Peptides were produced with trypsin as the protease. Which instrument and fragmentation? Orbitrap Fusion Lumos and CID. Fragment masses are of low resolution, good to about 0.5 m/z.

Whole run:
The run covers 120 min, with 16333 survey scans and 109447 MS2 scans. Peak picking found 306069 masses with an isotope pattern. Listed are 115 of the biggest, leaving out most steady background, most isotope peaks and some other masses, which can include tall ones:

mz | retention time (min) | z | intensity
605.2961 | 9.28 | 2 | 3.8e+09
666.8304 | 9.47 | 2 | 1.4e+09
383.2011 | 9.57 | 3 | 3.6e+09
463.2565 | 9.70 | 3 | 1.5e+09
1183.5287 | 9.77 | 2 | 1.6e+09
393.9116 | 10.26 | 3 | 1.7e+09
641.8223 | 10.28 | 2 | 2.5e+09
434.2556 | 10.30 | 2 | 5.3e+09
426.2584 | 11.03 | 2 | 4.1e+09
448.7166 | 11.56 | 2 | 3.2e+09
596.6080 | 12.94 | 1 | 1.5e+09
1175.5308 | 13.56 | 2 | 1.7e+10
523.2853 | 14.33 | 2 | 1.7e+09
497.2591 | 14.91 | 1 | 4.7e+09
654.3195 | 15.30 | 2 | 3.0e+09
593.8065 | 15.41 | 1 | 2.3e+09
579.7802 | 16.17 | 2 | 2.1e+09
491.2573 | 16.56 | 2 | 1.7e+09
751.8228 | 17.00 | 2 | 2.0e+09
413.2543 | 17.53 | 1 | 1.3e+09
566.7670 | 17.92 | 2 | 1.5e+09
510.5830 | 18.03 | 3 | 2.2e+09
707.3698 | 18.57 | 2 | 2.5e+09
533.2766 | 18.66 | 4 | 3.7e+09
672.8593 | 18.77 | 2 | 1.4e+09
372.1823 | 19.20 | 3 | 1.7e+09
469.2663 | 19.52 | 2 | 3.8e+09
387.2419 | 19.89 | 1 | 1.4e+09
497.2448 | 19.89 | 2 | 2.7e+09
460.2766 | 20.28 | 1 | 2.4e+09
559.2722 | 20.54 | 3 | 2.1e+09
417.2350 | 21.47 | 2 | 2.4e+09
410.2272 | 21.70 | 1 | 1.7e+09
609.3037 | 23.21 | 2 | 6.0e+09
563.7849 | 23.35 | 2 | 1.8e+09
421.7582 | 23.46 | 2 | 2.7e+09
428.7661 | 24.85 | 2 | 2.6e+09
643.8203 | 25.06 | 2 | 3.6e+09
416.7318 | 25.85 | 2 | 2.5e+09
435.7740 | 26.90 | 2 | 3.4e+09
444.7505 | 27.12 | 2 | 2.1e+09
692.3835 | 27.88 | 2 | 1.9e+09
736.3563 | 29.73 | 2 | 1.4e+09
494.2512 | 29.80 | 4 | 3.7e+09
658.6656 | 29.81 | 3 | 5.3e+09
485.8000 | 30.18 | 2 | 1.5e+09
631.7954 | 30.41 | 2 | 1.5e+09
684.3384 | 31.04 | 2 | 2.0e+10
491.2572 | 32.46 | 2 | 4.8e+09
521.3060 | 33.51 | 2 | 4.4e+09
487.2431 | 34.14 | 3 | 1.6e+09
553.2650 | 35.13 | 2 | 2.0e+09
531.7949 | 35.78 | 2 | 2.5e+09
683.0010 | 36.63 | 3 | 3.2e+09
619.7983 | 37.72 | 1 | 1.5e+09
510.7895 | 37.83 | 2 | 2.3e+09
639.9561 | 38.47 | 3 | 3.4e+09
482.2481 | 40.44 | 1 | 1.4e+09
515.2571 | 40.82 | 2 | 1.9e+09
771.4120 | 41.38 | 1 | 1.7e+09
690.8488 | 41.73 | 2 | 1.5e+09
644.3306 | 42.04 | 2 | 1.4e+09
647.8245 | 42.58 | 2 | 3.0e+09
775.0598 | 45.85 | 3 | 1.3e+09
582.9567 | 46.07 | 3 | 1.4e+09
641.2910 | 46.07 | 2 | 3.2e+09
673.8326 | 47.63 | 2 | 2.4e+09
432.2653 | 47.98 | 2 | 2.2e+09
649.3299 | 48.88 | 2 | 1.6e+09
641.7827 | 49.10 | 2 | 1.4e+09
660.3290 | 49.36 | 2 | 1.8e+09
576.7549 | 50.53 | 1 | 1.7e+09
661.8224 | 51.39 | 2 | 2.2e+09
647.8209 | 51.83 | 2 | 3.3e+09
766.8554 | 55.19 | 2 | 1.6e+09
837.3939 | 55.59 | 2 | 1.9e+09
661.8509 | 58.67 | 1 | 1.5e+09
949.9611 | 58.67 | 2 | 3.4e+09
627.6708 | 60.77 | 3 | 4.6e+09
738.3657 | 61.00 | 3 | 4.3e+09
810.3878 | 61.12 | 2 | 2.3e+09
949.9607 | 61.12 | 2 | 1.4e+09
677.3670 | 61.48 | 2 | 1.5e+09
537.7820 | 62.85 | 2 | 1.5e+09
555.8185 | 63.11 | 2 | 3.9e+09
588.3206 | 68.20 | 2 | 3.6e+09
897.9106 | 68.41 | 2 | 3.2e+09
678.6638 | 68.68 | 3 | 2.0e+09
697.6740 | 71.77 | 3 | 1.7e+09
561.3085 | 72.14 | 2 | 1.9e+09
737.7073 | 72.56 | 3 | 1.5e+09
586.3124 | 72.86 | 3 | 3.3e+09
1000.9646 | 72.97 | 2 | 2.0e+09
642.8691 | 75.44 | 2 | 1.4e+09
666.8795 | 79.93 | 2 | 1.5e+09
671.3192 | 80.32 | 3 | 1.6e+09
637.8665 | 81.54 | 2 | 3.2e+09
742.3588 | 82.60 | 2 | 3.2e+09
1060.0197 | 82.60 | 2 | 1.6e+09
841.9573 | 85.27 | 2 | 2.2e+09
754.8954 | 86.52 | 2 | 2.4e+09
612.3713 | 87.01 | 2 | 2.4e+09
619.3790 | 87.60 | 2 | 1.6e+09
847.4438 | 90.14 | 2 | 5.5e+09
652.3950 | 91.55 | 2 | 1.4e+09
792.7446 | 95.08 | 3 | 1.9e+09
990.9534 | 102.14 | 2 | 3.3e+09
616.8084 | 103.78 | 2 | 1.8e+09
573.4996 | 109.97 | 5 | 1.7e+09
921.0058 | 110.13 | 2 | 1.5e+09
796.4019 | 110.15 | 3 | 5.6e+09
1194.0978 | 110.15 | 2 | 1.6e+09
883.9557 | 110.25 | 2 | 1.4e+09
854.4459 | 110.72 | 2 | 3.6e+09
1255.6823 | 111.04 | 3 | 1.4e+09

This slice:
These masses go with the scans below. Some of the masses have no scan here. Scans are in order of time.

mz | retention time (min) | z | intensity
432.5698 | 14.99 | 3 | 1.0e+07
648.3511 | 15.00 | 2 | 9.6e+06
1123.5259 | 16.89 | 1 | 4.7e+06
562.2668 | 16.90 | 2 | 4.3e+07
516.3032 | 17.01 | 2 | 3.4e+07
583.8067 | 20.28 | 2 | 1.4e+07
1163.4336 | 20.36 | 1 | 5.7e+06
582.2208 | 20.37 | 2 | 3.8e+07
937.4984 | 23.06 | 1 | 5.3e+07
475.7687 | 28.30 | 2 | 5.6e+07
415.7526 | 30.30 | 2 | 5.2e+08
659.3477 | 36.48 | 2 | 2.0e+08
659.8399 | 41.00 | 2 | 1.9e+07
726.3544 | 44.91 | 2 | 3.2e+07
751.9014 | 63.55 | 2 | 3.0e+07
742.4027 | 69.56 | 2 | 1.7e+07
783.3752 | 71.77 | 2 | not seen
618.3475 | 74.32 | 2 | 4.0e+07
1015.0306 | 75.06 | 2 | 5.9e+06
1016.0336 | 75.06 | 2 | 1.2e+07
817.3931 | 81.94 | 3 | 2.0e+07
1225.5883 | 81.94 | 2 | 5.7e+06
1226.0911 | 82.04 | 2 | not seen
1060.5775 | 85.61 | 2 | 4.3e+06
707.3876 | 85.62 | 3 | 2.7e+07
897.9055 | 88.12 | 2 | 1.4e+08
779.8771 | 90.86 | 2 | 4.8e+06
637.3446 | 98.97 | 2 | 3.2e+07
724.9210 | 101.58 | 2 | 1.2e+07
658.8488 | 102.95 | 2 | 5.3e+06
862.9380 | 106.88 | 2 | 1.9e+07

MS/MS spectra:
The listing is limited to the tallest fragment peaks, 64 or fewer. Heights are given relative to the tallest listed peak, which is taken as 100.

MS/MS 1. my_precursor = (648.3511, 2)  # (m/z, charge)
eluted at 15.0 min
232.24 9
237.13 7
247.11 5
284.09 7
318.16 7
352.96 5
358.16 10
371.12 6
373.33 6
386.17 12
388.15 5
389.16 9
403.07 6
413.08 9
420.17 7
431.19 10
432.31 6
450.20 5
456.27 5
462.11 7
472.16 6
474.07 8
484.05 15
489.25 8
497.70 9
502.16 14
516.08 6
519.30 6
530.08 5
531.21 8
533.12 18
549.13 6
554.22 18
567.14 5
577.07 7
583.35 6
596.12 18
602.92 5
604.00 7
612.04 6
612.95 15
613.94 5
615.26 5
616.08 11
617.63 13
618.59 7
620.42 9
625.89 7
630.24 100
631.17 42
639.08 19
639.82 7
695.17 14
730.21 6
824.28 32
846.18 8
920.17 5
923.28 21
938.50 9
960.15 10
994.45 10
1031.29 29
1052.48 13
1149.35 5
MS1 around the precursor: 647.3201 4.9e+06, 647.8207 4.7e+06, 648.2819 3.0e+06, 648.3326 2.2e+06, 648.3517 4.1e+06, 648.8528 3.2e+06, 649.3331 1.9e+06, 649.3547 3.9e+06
Suggested sequence: TSLAVEVTHNPK
Probability correct: 99%
Explained peaks: 284.09 b3-H2O; 358.16 y3; 413.08 y7^2; 462.11 y8^2; 472.16 b5; 497.70 y9^2; 554.22 y10^2; 596.12 y5; 639.08 p-H2O^2; 695.17 y6; 824.28 y7; 923.28 y8; 938.50 b9; 994.45 y9; 1052.48 b10; 1149.35 b11

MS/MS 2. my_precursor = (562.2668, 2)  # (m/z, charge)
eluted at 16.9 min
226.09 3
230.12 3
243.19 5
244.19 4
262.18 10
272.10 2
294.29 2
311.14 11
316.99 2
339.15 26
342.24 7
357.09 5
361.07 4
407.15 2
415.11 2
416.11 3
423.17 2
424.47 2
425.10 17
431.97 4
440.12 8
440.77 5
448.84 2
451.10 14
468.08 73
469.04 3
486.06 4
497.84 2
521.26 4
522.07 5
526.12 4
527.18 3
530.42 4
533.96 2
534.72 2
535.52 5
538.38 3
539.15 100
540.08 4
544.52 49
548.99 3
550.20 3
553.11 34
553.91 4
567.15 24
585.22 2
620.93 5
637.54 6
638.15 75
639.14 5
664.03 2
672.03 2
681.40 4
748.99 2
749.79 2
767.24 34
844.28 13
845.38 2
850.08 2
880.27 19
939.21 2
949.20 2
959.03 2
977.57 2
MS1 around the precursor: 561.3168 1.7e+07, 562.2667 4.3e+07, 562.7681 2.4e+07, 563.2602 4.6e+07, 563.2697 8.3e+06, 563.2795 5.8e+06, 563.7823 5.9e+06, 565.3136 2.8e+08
Suggested sequence: ENLEVNYDK
Probability correct: 99%
Explained peaks: 262.18 y2; 311.14 y5-H2O^2 or y5-NH3^2; 339.15 b3-H2O; 357.09 b3; 407.15 y3-H2O; 425.10 y3; 468.08 b4-H2O; 486.06 b4; 539.15 y4; 540.08 y4 isotope; 553.11 p-H2O^2; 567.15 b5-H2O; 585.22 b5; 638.15 y5; 639.14 y5 isotope; 767.24 y6; 844.28 b7-H2O; 880.27 y7

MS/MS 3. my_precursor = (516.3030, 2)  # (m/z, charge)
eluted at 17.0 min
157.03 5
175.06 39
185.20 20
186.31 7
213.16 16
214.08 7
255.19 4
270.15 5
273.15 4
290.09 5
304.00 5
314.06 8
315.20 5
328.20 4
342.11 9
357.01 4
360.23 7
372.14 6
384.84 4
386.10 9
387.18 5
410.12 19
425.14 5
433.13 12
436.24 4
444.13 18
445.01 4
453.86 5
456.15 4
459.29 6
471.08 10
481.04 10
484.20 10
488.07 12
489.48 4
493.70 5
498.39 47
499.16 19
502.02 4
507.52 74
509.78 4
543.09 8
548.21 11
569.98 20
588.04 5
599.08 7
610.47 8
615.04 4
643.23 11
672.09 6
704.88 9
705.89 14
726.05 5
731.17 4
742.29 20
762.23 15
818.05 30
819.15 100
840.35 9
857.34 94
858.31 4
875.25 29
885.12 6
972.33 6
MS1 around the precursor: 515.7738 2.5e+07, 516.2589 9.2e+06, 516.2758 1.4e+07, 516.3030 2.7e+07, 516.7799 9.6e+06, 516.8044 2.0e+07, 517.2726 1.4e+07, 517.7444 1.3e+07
Suggested sequence: RIYPIVDR
Probability correct: 99%
Explained peaks: 157.03 y1-H2O; 175.06 y1; 270.15 b2; 290.09 y2; 433.13 b3; 484.20 y4-H2O; 507.52 p-H2O^2; 643.23 b5; 742.29 b6; 762.23 y6; 840.35 b7-NH3; 857.34 b7; 875.25 y7

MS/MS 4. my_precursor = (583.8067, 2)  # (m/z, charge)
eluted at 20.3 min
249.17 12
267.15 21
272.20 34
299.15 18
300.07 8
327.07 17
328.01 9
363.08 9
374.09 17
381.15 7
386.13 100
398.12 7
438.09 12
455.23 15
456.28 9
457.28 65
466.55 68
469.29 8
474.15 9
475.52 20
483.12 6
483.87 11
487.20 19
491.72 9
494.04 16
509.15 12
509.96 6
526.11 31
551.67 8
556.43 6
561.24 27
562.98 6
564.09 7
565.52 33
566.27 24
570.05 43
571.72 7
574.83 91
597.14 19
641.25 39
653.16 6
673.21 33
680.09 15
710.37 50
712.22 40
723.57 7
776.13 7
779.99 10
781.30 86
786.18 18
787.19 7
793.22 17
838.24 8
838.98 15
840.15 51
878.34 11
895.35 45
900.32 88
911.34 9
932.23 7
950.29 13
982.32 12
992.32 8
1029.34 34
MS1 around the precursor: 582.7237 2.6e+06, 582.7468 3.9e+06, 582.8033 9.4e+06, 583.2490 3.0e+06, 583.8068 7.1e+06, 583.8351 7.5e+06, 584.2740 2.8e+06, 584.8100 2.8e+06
Suggested sequence: HENLWIAQR
Probability correct: 99%
Explained peaks: 267.15 b2; 363.08 b3-H2O; 374.09 y3; 381.15 b3; 487.20 y4; 494.04 b4; 574.83 p-H2O^2; 673.21 y5; 680.09 b5; 776.13 b6-NH3; 786.18 y6; 787.19 y6 isotope; 793.22 b6; 900.32 y7; 992.32 b8; 1029.34 y8

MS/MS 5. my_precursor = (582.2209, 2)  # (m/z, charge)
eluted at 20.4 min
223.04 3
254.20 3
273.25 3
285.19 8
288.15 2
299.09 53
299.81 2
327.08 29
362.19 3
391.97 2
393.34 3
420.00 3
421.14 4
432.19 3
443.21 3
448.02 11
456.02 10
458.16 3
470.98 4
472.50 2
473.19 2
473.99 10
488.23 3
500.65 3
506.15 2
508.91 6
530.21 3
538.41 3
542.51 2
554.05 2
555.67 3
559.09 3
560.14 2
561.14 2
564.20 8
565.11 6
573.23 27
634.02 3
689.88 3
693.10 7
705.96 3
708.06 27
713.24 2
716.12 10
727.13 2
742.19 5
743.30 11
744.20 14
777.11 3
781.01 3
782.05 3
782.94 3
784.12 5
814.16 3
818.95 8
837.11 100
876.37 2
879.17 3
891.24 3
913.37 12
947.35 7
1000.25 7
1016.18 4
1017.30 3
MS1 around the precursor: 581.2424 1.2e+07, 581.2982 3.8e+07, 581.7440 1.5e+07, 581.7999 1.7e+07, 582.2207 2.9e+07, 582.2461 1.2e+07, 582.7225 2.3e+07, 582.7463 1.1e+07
Suggested sequence: YYEEMYHE
Probability correct: 99%
Explained peaks: 285.19 y2; 299.09 a2; 327.08 b2; 448.02 y3; 456.02 b3; 573.23 p-H2O^2; 708.06 y5; 716.12 b5; 837.11 y6; 879.17 b6; 1000.25 y7; 1016.18 b7; 1017.30 b7 isotope

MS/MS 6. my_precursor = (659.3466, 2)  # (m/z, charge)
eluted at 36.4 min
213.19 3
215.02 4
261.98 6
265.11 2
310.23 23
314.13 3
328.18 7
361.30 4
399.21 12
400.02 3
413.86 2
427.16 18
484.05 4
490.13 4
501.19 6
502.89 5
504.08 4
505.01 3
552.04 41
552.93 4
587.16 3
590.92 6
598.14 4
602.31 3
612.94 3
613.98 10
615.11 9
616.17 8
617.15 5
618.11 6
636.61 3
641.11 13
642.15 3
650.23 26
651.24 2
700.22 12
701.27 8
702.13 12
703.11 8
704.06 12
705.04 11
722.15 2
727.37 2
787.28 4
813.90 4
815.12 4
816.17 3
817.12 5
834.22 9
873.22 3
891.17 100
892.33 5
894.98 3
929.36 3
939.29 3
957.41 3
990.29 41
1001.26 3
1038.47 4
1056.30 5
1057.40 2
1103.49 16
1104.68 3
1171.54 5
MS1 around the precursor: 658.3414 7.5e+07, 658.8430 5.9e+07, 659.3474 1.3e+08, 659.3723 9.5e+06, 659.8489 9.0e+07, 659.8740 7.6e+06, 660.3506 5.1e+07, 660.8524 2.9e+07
Suggested sequence: LTLVGENTEVDK
Probability correct: 99%
Explained peaks: 215.02 b2; 261.98 y2; 310.23 b3-H2O; 328.18 b3; 399.21 a4; 427.16 b4; 484.05 b5; 490.13 y4; 552.04 y10^2; 650.23 p-H2O^2; 727.37 b7; 817.12 y7-NH3; 834.22 y7; 873.22 y8-H2O; 891.17 y8; 892.33 y8 isotope; 929.36 a9; 939.29 b9-H2O; 957.41 b9; 990.29 y9; 1038.47 b10-H2O; 1056.30 b10; 1057.40 b10 isotope; 1103.49 y10; 1104.68 y10 isotope; 1171.54 b11

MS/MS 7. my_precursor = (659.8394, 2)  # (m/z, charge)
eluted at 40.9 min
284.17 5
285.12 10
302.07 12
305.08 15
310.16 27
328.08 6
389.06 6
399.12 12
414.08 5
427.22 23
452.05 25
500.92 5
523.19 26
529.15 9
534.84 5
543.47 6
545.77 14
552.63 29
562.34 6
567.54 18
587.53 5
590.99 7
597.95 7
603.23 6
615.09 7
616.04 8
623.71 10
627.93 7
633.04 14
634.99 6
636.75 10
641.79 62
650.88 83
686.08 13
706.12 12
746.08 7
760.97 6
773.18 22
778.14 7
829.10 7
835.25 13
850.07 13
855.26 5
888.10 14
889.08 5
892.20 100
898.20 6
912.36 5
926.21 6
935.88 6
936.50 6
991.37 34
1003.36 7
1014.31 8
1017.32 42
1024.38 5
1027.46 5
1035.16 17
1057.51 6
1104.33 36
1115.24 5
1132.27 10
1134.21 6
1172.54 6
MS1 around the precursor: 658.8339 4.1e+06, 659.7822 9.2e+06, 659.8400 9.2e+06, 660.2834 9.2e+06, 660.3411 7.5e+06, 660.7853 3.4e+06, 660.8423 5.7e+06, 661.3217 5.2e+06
Suggested sequence: LTLVGEN(+0.98)TEVDK
Probability correct: 98%
Explained peaks: 310.16 b3-H2O; 328.08 b3; 399.12 a4; 427.22 b4; 552.63 y10^2; 590.99 y5; 603.23 y11^2; 650.88 p-H2O^2; 706.12 y6; 829.10 b8; 835.25 y7; 892.20 y8; 991.37 y9; 1057.51 b10; 1104.33 y10; 1172.54 b11

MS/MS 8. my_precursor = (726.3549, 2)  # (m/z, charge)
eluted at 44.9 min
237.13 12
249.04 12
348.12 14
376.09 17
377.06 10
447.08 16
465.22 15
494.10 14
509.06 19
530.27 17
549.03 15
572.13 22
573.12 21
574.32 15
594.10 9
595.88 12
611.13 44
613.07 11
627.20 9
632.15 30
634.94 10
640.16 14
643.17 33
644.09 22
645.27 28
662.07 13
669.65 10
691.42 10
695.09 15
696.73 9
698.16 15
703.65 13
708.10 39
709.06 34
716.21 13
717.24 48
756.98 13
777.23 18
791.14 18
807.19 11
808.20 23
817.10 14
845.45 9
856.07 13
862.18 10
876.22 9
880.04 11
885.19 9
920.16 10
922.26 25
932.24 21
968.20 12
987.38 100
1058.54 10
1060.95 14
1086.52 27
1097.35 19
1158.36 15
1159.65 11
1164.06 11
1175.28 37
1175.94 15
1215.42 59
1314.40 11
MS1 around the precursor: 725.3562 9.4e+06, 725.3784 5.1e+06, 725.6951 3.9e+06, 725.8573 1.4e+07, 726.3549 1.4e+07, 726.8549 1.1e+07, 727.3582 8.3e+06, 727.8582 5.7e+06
Suggested sequence: HVEVMVYGDGAFK
Probability correct: 99%
Explained peaks: 237.13 b2; 348.12 b3-H2O or y3-NH3; 447.08 b4-H2O; 465.22 b4; 494.10 y9^2; 594.10 y6; 695.09 b6; 717.24 p-H2O^2; 987.38 y9; 1086.52 y10; 1158.36 b11; 1215.42 y11; 1314.40 y12

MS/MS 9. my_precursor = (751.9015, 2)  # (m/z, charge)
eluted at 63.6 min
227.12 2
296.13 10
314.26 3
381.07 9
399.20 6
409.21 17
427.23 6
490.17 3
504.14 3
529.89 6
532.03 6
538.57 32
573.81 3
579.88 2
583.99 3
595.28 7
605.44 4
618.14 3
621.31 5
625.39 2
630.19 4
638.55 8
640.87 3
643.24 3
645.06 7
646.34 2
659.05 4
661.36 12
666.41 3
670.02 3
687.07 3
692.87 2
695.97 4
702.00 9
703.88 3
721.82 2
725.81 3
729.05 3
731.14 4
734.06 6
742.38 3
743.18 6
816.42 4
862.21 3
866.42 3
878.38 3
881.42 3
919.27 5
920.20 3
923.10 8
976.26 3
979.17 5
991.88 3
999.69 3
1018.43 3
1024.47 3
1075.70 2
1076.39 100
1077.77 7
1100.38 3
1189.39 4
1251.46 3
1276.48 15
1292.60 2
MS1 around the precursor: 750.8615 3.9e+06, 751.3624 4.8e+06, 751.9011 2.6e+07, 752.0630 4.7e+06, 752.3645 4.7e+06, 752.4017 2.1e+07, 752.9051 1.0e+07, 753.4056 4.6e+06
Suggested sequence: IISLPYNGIENNR
Probability correct: 99%
Explained peaks: 227.12 b2; 296.13 b3-H2O; 399.20 a4; 409.21 b4-H2O; 427.23 b4; 532.03 y4; 538.57 y9^2; 645.06 y5; 702.00 y6; 979.17 y8; 1076.39 y9; 1100.38 b10; 1189.39 y10; 1276.48 y11

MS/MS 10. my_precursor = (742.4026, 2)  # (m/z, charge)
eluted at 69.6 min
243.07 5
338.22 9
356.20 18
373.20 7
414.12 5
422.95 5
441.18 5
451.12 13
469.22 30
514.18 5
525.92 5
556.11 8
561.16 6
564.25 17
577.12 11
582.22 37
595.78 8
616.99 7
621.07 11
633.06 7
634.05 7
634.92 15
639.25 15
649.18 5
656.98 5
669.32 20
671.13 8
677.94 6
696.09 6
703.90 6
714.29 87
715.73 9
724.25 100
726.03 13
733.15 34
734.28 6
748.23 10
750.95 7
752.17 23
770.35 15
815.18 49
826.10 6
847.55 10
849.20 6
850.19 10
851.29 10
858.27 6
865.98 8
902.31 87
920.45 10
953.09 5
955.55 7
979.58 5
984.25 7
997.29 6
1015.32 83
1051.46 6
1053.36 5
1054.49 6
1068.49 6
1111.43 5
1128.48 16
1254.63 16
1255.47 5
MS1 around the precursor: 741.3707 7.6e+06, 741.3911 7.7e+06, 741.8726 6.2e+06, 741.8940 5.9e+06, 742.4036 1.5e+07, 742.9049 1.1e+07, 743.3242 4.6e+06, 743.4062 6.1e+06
Suggested sequence: EILIISTPEDTPR
Probability correct: 99%
Explained peaks: 243.07 b2; 338.22 b3-H2O; 356.20 b3; 373.20 y3; 441.18 a4; 451.12 b4-H2O; 469.22 b4; 564.25 b5-H2O; 582.22 b5; 669.32 b6; 677.94 y12^2; 714.29 y6; 733.15 p-H2O^2; 770.35 b7; 815.18 y7; 902.31 y8; 1015.32 y9; 1128.48 y10

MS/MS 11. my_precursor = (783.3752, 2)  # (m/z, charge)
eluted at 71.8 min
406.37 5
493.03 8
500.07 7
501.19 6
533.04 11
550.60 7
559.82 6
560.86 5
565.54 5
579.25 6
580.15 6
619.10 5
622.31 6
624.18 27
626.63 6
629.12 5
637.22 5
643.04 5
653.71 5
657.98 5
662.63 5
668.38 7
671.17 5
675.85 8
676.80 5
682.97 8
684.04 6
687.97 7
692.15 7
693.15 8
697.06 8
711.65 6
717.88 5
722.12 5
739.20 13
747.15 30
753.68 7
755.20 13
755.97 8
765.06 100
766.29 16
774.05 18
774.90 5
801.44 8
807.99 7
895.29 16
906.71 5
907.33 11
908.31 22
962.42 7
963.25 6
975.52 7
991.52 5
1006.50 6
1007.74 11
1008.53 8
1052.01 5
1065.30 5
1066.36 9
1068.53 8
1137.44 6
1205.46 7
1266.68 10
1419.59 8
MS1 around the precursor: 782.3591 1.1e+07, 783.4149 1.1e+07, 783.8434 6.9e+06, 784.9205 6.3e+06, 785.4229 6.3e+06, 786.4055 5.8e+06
Suggested sequence: WLEELSDSISSSGR
Probability correct: 90%
Explained peaks: 493.03 y5; 671.17 b5; 693.15 y7; 774.05 p-H2O^2; 895.29 y9; 1137.44 y11; 1266.68 y12

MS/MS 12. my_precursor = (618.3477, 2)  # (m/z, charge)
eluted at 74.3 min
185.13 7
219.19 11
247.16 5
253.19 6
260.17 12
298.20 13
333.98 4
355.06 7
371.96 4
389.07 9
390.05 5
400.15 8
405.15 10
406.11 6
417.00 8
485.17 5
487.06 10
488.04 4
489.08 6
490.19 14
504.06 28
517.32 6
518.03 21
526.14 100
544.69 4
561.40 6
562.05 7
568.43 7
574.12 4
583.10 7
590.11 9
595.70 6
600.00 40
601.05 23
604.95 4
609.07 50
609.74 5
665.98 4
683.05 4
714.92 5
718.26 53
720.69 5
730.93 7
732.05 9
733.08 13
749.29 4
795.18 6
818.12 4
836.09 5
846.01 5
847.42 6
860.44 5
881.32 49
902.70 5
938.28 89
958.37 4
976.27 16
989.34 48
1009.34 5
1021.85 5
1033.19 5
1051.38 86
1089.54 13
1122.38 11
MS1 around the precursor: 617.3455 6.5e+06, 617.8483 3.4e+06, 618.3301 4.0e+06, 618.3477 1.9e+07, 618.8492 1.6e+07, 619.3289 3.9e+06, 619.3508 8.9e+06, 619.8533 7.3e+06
Suggested sequence: IALGYTLDEIK
Probability correct: 99%
Explained peaks: 185.13 b2; 260.17 y2; 298.20 b3; 355.06 b4; 371.96 y3-NH3; 389.07 y3; 487.06 y4-NH3; 488.04 y4-NH3 isotope; 490.19 a5; 504.06 y4; 518.03 b5; 526.14 y9^2; 609.07 p-H2O^2; 718.26 y6; 732.05 b7; 847.42 b8; 881.32 y7; 938.28 y8; 958.37 b9-H2O; 976.27 b9; 1051.38 y9; 1089.54 b10; 1122.38 y10

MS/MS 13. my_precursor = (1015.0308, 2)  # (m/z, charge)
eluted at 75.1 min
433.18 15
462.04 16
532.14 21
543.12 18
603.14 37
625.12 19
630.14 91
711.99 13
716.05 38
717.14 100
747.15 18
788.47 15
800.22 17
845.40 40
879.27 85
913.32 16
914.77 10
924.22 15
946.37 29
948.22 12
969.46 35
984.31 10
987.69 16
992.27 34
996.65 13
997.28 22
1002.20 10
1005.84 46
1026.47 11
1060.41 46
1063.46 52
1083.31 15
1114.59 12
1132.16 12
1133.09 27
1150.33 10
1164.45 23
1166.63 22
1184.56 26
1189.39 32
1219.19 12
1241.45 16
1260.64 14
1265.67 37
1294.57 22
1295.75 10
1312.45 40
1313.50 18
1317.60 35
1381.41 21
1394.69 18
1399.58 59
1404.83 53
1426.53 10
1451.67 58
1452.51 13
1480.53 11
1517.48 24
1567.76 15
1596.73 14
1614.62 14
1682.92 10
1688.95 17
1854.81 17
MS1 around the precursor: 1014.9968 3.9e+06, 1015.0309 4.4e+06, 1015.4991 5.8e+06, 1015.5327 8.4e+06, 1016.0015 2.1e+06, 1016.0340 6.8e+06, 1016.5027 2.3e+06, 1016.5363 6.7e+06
Suggested sequence: ADLIVISGAEGGTGASPASSIR
Probability correct: 99%
Explained peaks: 462.04 y4; 625.12 b6; 630.14 y6; 717.14 y7; 788.47 y8; 845.40 y9; 946.37 y10; 969.46 b10; 1005.84 p-H2O^2; 1026.47 b11; 1060.41 y12; 1083.31 b12; 1166.63 b13-H2O; 1184.56 b13; 1189.39 y13; 1241.45 b14; 1260.64 y14; 1294.57 b15-H2O; 1295.75 b15-H2O isotope; 1312.45 b15; 1313.50 b15 isotope; 1317.60 y15; 1399.58 b16; 1404.83 y16; 1517.48 y17; 1567.76 b18; 1854.81 b21

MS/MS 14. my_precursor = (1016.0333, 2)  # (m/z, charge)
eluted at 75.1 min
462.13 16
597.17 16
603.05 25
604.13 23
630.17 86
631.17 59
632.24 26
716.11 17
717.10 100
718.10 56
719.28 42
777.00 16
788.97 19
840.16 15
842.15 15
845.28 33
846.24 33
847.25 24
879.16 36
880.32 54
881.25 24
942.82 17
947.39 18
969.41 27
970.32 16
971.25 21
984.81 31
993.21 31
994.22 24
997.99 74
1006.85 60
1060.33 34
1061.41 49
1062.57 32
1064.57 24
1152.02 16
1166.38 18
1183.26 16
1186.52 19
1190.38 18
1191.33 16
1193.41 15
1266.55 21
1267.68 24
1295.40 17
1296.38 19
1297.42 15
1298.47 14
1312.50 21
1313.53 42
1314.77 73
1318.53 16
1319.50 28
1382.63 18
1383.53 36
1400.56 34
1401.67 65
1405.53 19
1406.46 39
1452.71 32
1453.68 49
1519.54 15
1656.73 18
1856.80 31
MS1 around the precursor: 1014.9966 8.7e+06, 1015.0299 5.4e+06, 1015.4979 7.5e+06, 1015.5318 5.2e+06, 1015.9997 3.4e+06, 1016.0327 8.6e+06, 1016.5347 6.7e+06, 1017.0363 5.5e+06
Suggested sequence: ADLIVISGAEGGTGASPASSIR at M+2
Probability correct: 55%
Could also be: something else, 45%
Explained peaks: 462.13 y4; 597.17 a6; 630.17 y6; 717.10 y7; 718.10 y7 isotope; 840.16 b9; 845.28 y9; 969.41 b10; 970.32 b10 isotope; 1006.85 p-NH3^2; 1060.33 y12; 1166.38 b13-H2O; 1312.50 b15

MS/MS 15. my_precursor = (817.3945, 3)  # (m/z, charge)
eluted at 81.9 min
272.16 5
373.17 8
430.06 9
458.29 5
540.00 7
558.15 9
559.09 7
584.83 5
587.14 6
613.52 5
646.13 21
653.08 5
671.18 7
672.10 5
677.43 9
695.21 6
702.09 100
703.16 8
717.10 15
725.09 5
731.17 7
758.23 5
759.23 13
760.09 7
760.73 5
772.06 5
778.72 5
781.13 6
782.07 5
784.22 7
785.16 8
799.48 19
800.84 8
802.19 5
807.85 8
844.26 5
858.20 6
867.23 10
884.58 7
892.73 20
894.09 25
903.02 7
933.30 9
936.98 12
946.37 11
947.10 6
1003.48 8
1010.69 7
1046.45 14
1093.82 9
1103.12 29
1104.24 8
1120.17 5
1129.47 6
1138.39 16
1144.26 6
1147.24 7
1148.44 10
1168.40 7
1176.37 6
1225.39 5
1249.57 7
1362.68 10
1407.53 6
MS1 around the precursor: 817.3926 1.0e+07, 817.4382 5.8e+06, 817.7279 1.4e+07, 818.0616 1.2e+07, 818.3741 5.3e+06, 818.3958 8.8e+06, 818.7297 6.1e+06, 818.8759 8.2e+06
Suggested sequence: DETVISIAHTTADYDTASEALAR
Probability correct: 99%
Explained peaks: 430.06 y4; 558.15 b5; 584.83 b11^2; 646.13 y6; 677.43 b13^2; 702.09 y20^3; 717.10 y7; 758.23 b7; 759.23 b14^2; 802.19 y15-H2O^2; 858.20 b16-H2O^2; 867.23 b16^2; 933.30 y9; 946.37 b18^2; 1003.48 y19^2; 1010.69 b19^2; 1046.45 b20^2; 1093.82 b21-H2O^2; 1103.12 b21^2; 1138.39 b22^2; 1168.40 b11

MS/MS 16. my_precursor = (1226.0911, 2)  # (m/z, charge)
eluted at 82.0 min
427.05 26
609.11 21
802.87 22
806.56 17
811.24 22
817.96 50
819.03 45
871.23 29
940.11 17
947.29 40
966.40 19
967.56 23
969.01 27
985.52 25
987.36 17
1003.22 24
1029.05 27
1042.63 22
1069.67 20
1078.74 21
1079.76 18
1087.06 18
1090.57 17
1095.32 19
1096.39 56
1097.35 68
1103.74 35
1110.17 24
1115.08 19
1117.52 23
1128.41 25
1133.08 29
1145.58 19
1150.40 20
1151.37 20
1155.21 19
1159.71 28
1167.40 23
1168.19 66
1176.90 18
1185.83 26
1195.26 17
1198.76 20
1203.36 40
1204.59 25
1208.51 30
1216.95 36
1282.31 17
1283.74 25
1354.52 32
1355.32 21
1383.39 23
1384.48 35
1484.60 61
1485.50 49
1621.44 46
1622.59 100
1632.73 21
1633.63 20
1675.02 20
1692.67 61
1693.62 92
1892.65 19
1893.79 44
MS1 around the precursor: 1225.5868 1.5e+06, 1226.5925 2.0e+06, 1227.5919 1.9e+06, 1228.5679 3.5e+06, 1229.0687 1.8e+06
Suggested sequence: DETVISIAHTTADYDTASEALAR at M+1
Probability correct: 90%
Explained peaks: 427.05 b4-H2O; 811.24 b8-H2O or y15^2; 947.29 y18^2; 966.40 b9; 1096.39 y10; 1103.74 y21^2; 1150.40 b11-H2O; 1168.19 y22^2; 1216.95 p-H2O^2; 1354.52 b13; 1383.39 y13; 1484.60 y14; 1485.50 y14 isotope; 1621.44 y15; 1632.73 b15; 1633.63 b15 isotope; 1692.67 y16; 1892.65 y18

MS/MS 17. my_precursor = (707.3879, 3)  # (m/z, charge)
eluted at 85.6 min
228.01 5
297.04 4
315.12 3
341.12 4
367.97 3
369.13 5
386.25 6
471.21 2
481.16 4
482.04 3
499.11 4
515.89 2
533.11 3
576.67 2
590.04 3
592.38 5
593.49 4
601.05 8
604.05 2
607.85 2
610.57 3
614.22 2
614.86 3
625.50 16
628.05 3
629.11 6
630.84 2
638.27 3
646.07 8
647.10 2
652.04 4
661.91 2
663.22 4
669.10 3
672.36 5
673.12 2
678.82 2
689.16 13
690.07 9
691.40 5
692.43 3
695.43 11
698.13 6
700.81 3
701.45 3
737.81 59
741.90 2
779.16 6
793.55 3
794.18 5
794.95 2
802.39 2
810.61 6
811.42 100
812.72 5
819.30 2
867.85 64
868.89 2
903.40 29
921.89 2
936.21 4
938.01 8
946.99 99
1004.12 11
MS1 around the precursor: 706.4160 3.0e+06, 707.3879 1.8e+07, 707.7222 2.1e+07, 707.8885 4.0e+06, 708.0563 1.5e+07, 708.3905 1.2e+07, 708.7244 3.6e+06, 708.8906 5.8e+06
Suggested sequence: INSAIFPGTQGGPLEHVIAAK
Probability correct: 99%
Explained peaks: 228.01 b2; 297.04 b3-H2O; 315.12 b3; 369.13 b4-NH3; 386.25 b4; 481.16 b5-H2O; 499.11 b5; 638.27 y6; 689.16 y14^2; 737.81 y15^2; 811.42 y16^2; 867.85 y17^2; 903.40 y18^2; 938.01 y19-H2O^2; 946.99 y19^2; 1004.12 y20^2

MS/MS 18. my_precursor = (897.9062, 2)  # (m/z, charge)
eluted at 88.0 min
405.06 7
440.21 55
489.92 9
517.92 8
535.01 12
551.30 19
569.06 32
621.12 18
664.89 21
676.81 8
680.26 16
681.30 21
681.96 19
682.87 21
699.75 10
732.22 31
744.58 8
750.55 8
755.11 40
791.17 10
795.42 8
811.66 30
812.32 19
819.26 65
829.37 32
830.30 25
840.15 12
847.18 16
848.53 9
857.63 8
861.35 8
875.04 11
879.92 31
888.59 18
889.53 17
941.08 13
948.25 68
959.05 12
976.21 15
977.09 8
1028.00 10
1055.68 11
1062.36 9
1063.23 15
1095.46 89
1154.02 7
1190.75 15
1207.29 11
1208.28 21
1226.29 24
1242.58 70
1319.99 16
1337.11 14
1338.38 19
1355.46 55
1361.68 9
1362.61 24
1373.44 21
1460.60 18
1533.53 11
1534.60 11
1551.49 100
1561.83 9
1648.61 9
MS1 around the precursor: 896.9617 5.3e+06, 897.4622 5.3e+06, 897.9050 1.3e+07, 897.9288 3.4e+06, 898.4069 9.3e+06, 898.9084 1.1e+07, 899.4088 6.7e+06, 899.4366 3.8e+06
Suggested sequence: GNYSMFFESYEPVPK
Probability correct: 99%
Explained peaks: 405.06 b4-NH3; 440.21 y4; 535.01 b5-H2O; 569.06 y5; 681.96 b6-H2O; 732.22 y6; 812.32 y13^2; 819.26 y7; 847.18 b7; 888.59 p-H2O^2; 948.25 y8; 976.21 b8; 977.09 b8 isotope; 1063.23 b9; 1095.46 y9; 1208.28 b10-H2O; 1226.29 b10; 1242.58 y10; 1338.38 b11-NH3; 1355.46 b11; 1373.44 y11; 1460.60 y12; 1533.53 b13-H2O; 1534.60 b13-H2O isotope; 1551.49 b13; 1648.61 b14

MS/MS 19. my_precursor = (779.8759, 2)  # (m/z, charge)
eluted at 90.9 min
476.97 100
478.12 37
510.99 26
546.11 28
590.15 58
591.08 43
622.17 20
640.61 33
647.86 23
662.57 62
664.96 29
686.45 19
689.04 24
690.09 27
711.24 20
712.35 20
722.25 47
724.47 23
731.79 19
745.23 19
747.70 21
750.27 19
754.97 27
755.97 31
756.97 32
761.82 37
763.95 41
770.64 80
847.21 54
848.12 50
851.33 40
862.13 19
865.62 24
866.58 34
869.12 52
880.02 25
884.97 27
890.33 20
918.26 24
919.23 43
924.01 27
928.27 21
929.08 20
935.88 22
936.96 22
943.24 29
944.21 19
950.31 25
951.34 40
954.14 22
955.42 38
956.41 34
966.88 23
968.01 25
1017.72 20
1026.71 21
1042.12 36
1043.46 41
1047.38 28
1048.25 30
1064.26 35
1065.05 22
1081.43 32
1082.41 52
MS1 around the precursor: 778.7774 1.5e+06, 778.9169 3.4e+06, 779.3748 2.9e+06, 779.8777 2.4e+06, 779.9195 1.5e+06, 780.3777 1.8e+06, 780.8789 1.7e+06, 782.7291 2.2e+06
Suggested sequence: FTFDEAASVISQDK at M+1
Probability correct: 55%
Could also be: something else, 45%
Explained peaks: 476.97 y4; 478.12 y4 isotope; 510.99 b4; 590.15 y5; 622.17 b5-H2O; 689.04 y6; 711.24 b6; 847.21 y8; 869.12 b8; 918.26 y9; 950.31 b9-H2O; 1047.38 y10; 1081.43 b10

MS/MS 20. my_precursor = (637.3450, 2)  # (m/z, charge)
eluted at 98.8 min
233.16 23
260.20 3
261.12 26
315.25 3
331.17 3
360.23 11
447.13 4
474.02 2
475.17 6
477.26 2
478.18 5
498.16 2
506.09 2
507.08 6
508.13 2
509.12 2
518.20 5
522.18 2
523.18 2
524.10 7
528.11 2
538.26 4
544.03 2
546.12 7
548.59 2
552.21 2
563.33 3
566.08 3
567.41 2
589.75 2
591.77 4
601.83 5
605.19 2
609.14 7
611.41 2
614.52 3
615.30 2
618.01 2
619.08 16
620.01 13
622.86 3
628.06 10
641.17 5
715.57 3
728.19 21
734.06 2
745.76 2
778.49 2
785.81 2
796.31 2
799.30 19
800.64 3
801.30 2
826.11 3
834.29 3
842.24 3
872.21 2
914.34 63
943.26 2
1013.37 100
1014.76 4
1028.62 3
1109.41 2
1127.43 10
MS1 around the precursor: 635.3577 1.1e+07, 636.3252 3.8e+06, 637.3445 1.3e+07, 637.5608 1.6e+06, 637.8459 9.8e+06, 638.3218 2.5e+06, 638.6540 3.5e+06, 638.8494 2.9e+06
Suggested sequence: FLVDASYFAIK
Probability correct: 99%
Explained peaks: 233.16 a2; 260.20 y2; 261.12 b2; 331.17 y3; 360.23 b3; 447.13 a4; 475.17 b4; 478.18 y4; 518.20 a5; 528.11 b5-H2O; 546.12 b5; 605.19 a6; 628.06 p-H2O^2; 641.17 y5; 728.19 y6; 796.31 b7; 799.30 y7; 914.34 y8; 943.26 b8; 1013.37 y9; 1127.43 b10

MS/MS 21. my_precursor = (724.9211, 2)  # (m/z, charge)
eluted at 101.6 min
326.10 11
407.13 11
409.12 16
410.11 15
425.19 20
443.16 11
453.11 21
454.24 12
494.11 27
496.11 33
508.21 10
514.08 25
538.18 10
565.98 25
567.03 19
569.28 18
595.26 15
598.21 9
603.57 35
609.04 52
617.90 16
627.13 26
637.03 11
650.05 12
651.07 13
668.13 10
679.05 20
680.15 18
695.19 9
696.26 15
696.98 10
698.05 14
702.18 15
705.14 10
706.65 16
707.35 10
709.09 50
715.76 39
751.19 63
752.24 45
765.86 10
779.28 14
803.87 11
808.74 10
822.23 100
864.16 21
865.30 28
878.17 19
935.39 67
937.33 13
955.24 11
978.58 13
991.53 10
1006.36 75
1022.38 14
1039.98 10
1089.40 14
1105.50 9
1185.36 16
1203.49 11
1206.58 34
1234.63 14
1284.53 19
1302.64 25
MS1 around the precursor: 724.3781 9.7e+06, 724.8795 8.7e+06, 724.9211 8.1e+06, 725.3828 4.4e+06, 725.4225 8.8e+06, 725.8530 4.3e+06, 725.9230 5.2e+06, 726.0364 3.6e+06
Suggested sequence: unknown

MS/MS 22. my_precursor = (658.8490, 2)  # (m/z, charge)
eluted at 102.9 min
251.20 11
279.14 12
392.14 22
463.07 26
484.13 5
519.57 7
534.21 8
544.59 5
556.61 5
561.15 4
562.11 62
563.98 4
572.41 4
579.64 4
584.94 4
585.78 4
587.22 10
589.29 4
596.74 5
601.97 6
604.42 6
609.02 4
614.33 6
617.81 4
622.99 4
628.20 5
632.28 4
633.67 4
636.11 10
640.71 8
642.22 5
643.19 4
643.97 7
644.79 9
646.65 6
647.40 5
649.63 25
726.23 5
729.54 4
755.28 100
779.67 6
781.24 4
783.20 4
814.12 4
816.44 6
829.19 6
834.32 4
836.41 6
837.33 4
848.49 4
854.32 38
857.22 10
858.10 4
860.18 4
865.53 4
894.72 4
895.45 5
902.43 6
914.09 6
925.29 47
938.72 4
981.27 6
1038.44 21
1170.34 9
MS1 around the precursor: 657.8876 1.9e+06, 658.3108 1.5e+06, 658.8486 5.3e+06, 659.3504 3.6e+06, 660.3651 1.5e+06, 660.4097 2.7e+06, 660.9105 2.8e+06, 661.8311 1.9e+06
Suggested sequence: DYLAVPAVLC(+125.05)K
Probability correct: 99%
Explained peaks: 279.14 b2; 392.14 b3; 463.07 b4; 534.21 a5; 562.11 b5; 587.22 y4; 649.63 p-H2O^2; 755.28 y6; 854.32 y7; 925.29 y8; 1038.44 y9; 1170.34 b10

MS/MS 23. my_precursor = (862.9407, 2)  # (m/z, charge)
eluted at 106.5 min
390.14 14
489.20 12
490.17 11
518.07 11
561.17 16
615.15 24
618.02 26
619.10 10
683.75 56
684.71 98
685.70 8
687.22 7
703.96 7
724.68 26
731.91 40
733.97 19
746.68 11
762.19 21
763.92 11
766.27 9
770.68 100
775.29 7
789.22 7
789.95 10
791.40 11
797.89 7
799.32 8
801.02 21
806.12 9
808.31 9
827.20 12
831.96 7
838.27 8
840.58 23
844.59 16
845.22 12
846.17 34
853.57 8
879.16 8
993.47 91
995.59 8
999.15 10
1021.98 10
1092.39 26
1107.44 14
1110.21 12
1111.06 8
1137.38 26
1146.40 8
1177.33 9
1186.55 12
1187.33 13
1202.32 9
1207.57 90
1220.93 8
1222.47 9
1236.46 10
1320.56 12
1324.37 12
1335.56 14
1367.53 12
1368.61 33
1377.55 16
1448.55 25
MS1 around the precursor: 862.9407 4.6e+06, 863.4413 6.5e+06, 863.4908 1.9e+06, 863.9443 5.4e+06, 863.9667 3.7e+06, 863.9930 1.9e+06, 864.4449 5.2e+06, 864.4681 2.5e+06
Suggested sequence: IYAGIDVFDIEVNEK
Probability correct: 99%
Explained peaks: 390.14 y3; 489.20 y4; 518.07 b5; 615.15 b6-H2O; 618.02 y5; 619.10 y5 isotope; 724.68 y13^2; 846.17 y7; 879.16 b8; 993.47 y8; 1092.39 y9; 1107.44 b10; 1207.57 y10; 1236.46 b11; 1320.56 y11; 1335.56 b12; 1377.55 y12; 1448.55 y13

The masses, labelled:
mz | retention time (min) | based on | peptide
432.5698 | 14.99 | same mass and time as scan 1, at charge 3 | TSLAVEVTHNPK
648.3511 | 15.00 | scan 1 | TSLAVEVTHNPK
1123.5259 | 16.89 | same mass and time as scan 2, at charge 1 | ENLEVNYDK
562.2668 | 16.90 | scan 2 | ENLEVNYDK
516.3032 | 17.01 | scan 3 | RIYPIVDR
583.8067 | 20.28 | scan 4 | HENLWIAQR
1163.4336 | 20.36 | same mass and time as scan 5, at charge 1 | YYEEMYHE
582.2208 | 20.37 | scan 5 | YYEEMYHE
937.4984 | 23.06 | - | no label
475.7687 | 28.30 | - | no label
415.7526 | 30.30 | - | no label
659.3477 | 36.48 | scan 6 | LTLVGENTEVDK
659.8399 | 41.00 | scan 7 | LTLVGEN(+0.98)TEVDK
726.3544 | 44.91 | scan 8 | HVEVMVYGDGAFK
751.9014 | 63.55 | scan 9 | IISLPYNGIENNR
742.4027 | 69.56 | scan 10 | EILIISTPEDTPR
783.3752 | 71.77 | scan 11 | WLEELSDSISSSGR
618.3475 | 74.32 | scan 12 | IALGYTLDEIK
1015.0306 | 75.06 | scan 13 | ADLIVISGAEGGTGASPASSIR
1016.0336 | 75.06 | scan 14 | ADLIVISGAEGGTGASPASSIR at M+2 (uncertain)
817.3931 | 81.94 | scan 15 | DETVISIAHTTADYDTASEALAR
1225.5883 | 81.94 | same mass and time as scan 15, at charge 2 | DETVISIAHTTADYDTASEALAR
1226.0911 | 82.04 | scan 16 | DETVISIAHTTADYDTASEALAR at M+1
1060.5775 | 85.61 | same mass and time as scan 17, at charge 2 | INSAIFPGTQGGPLEHVIAAK
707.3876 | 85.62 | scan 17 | INSAIFPGTQGGPLEHVIAAK
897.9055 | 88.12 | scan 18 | GNYSMFFESYEPVPK
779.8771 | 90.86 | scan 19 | FTFDEAASVISQDK at M+1 (uncertain)
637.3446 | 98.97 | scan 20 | FLVDASYFAIK
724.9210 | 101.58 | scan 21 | no label
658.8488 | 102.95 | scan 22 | DYLAVPAVLC(+125.05)K
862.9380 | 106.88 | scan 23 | IYAGIDVFDIEVNEK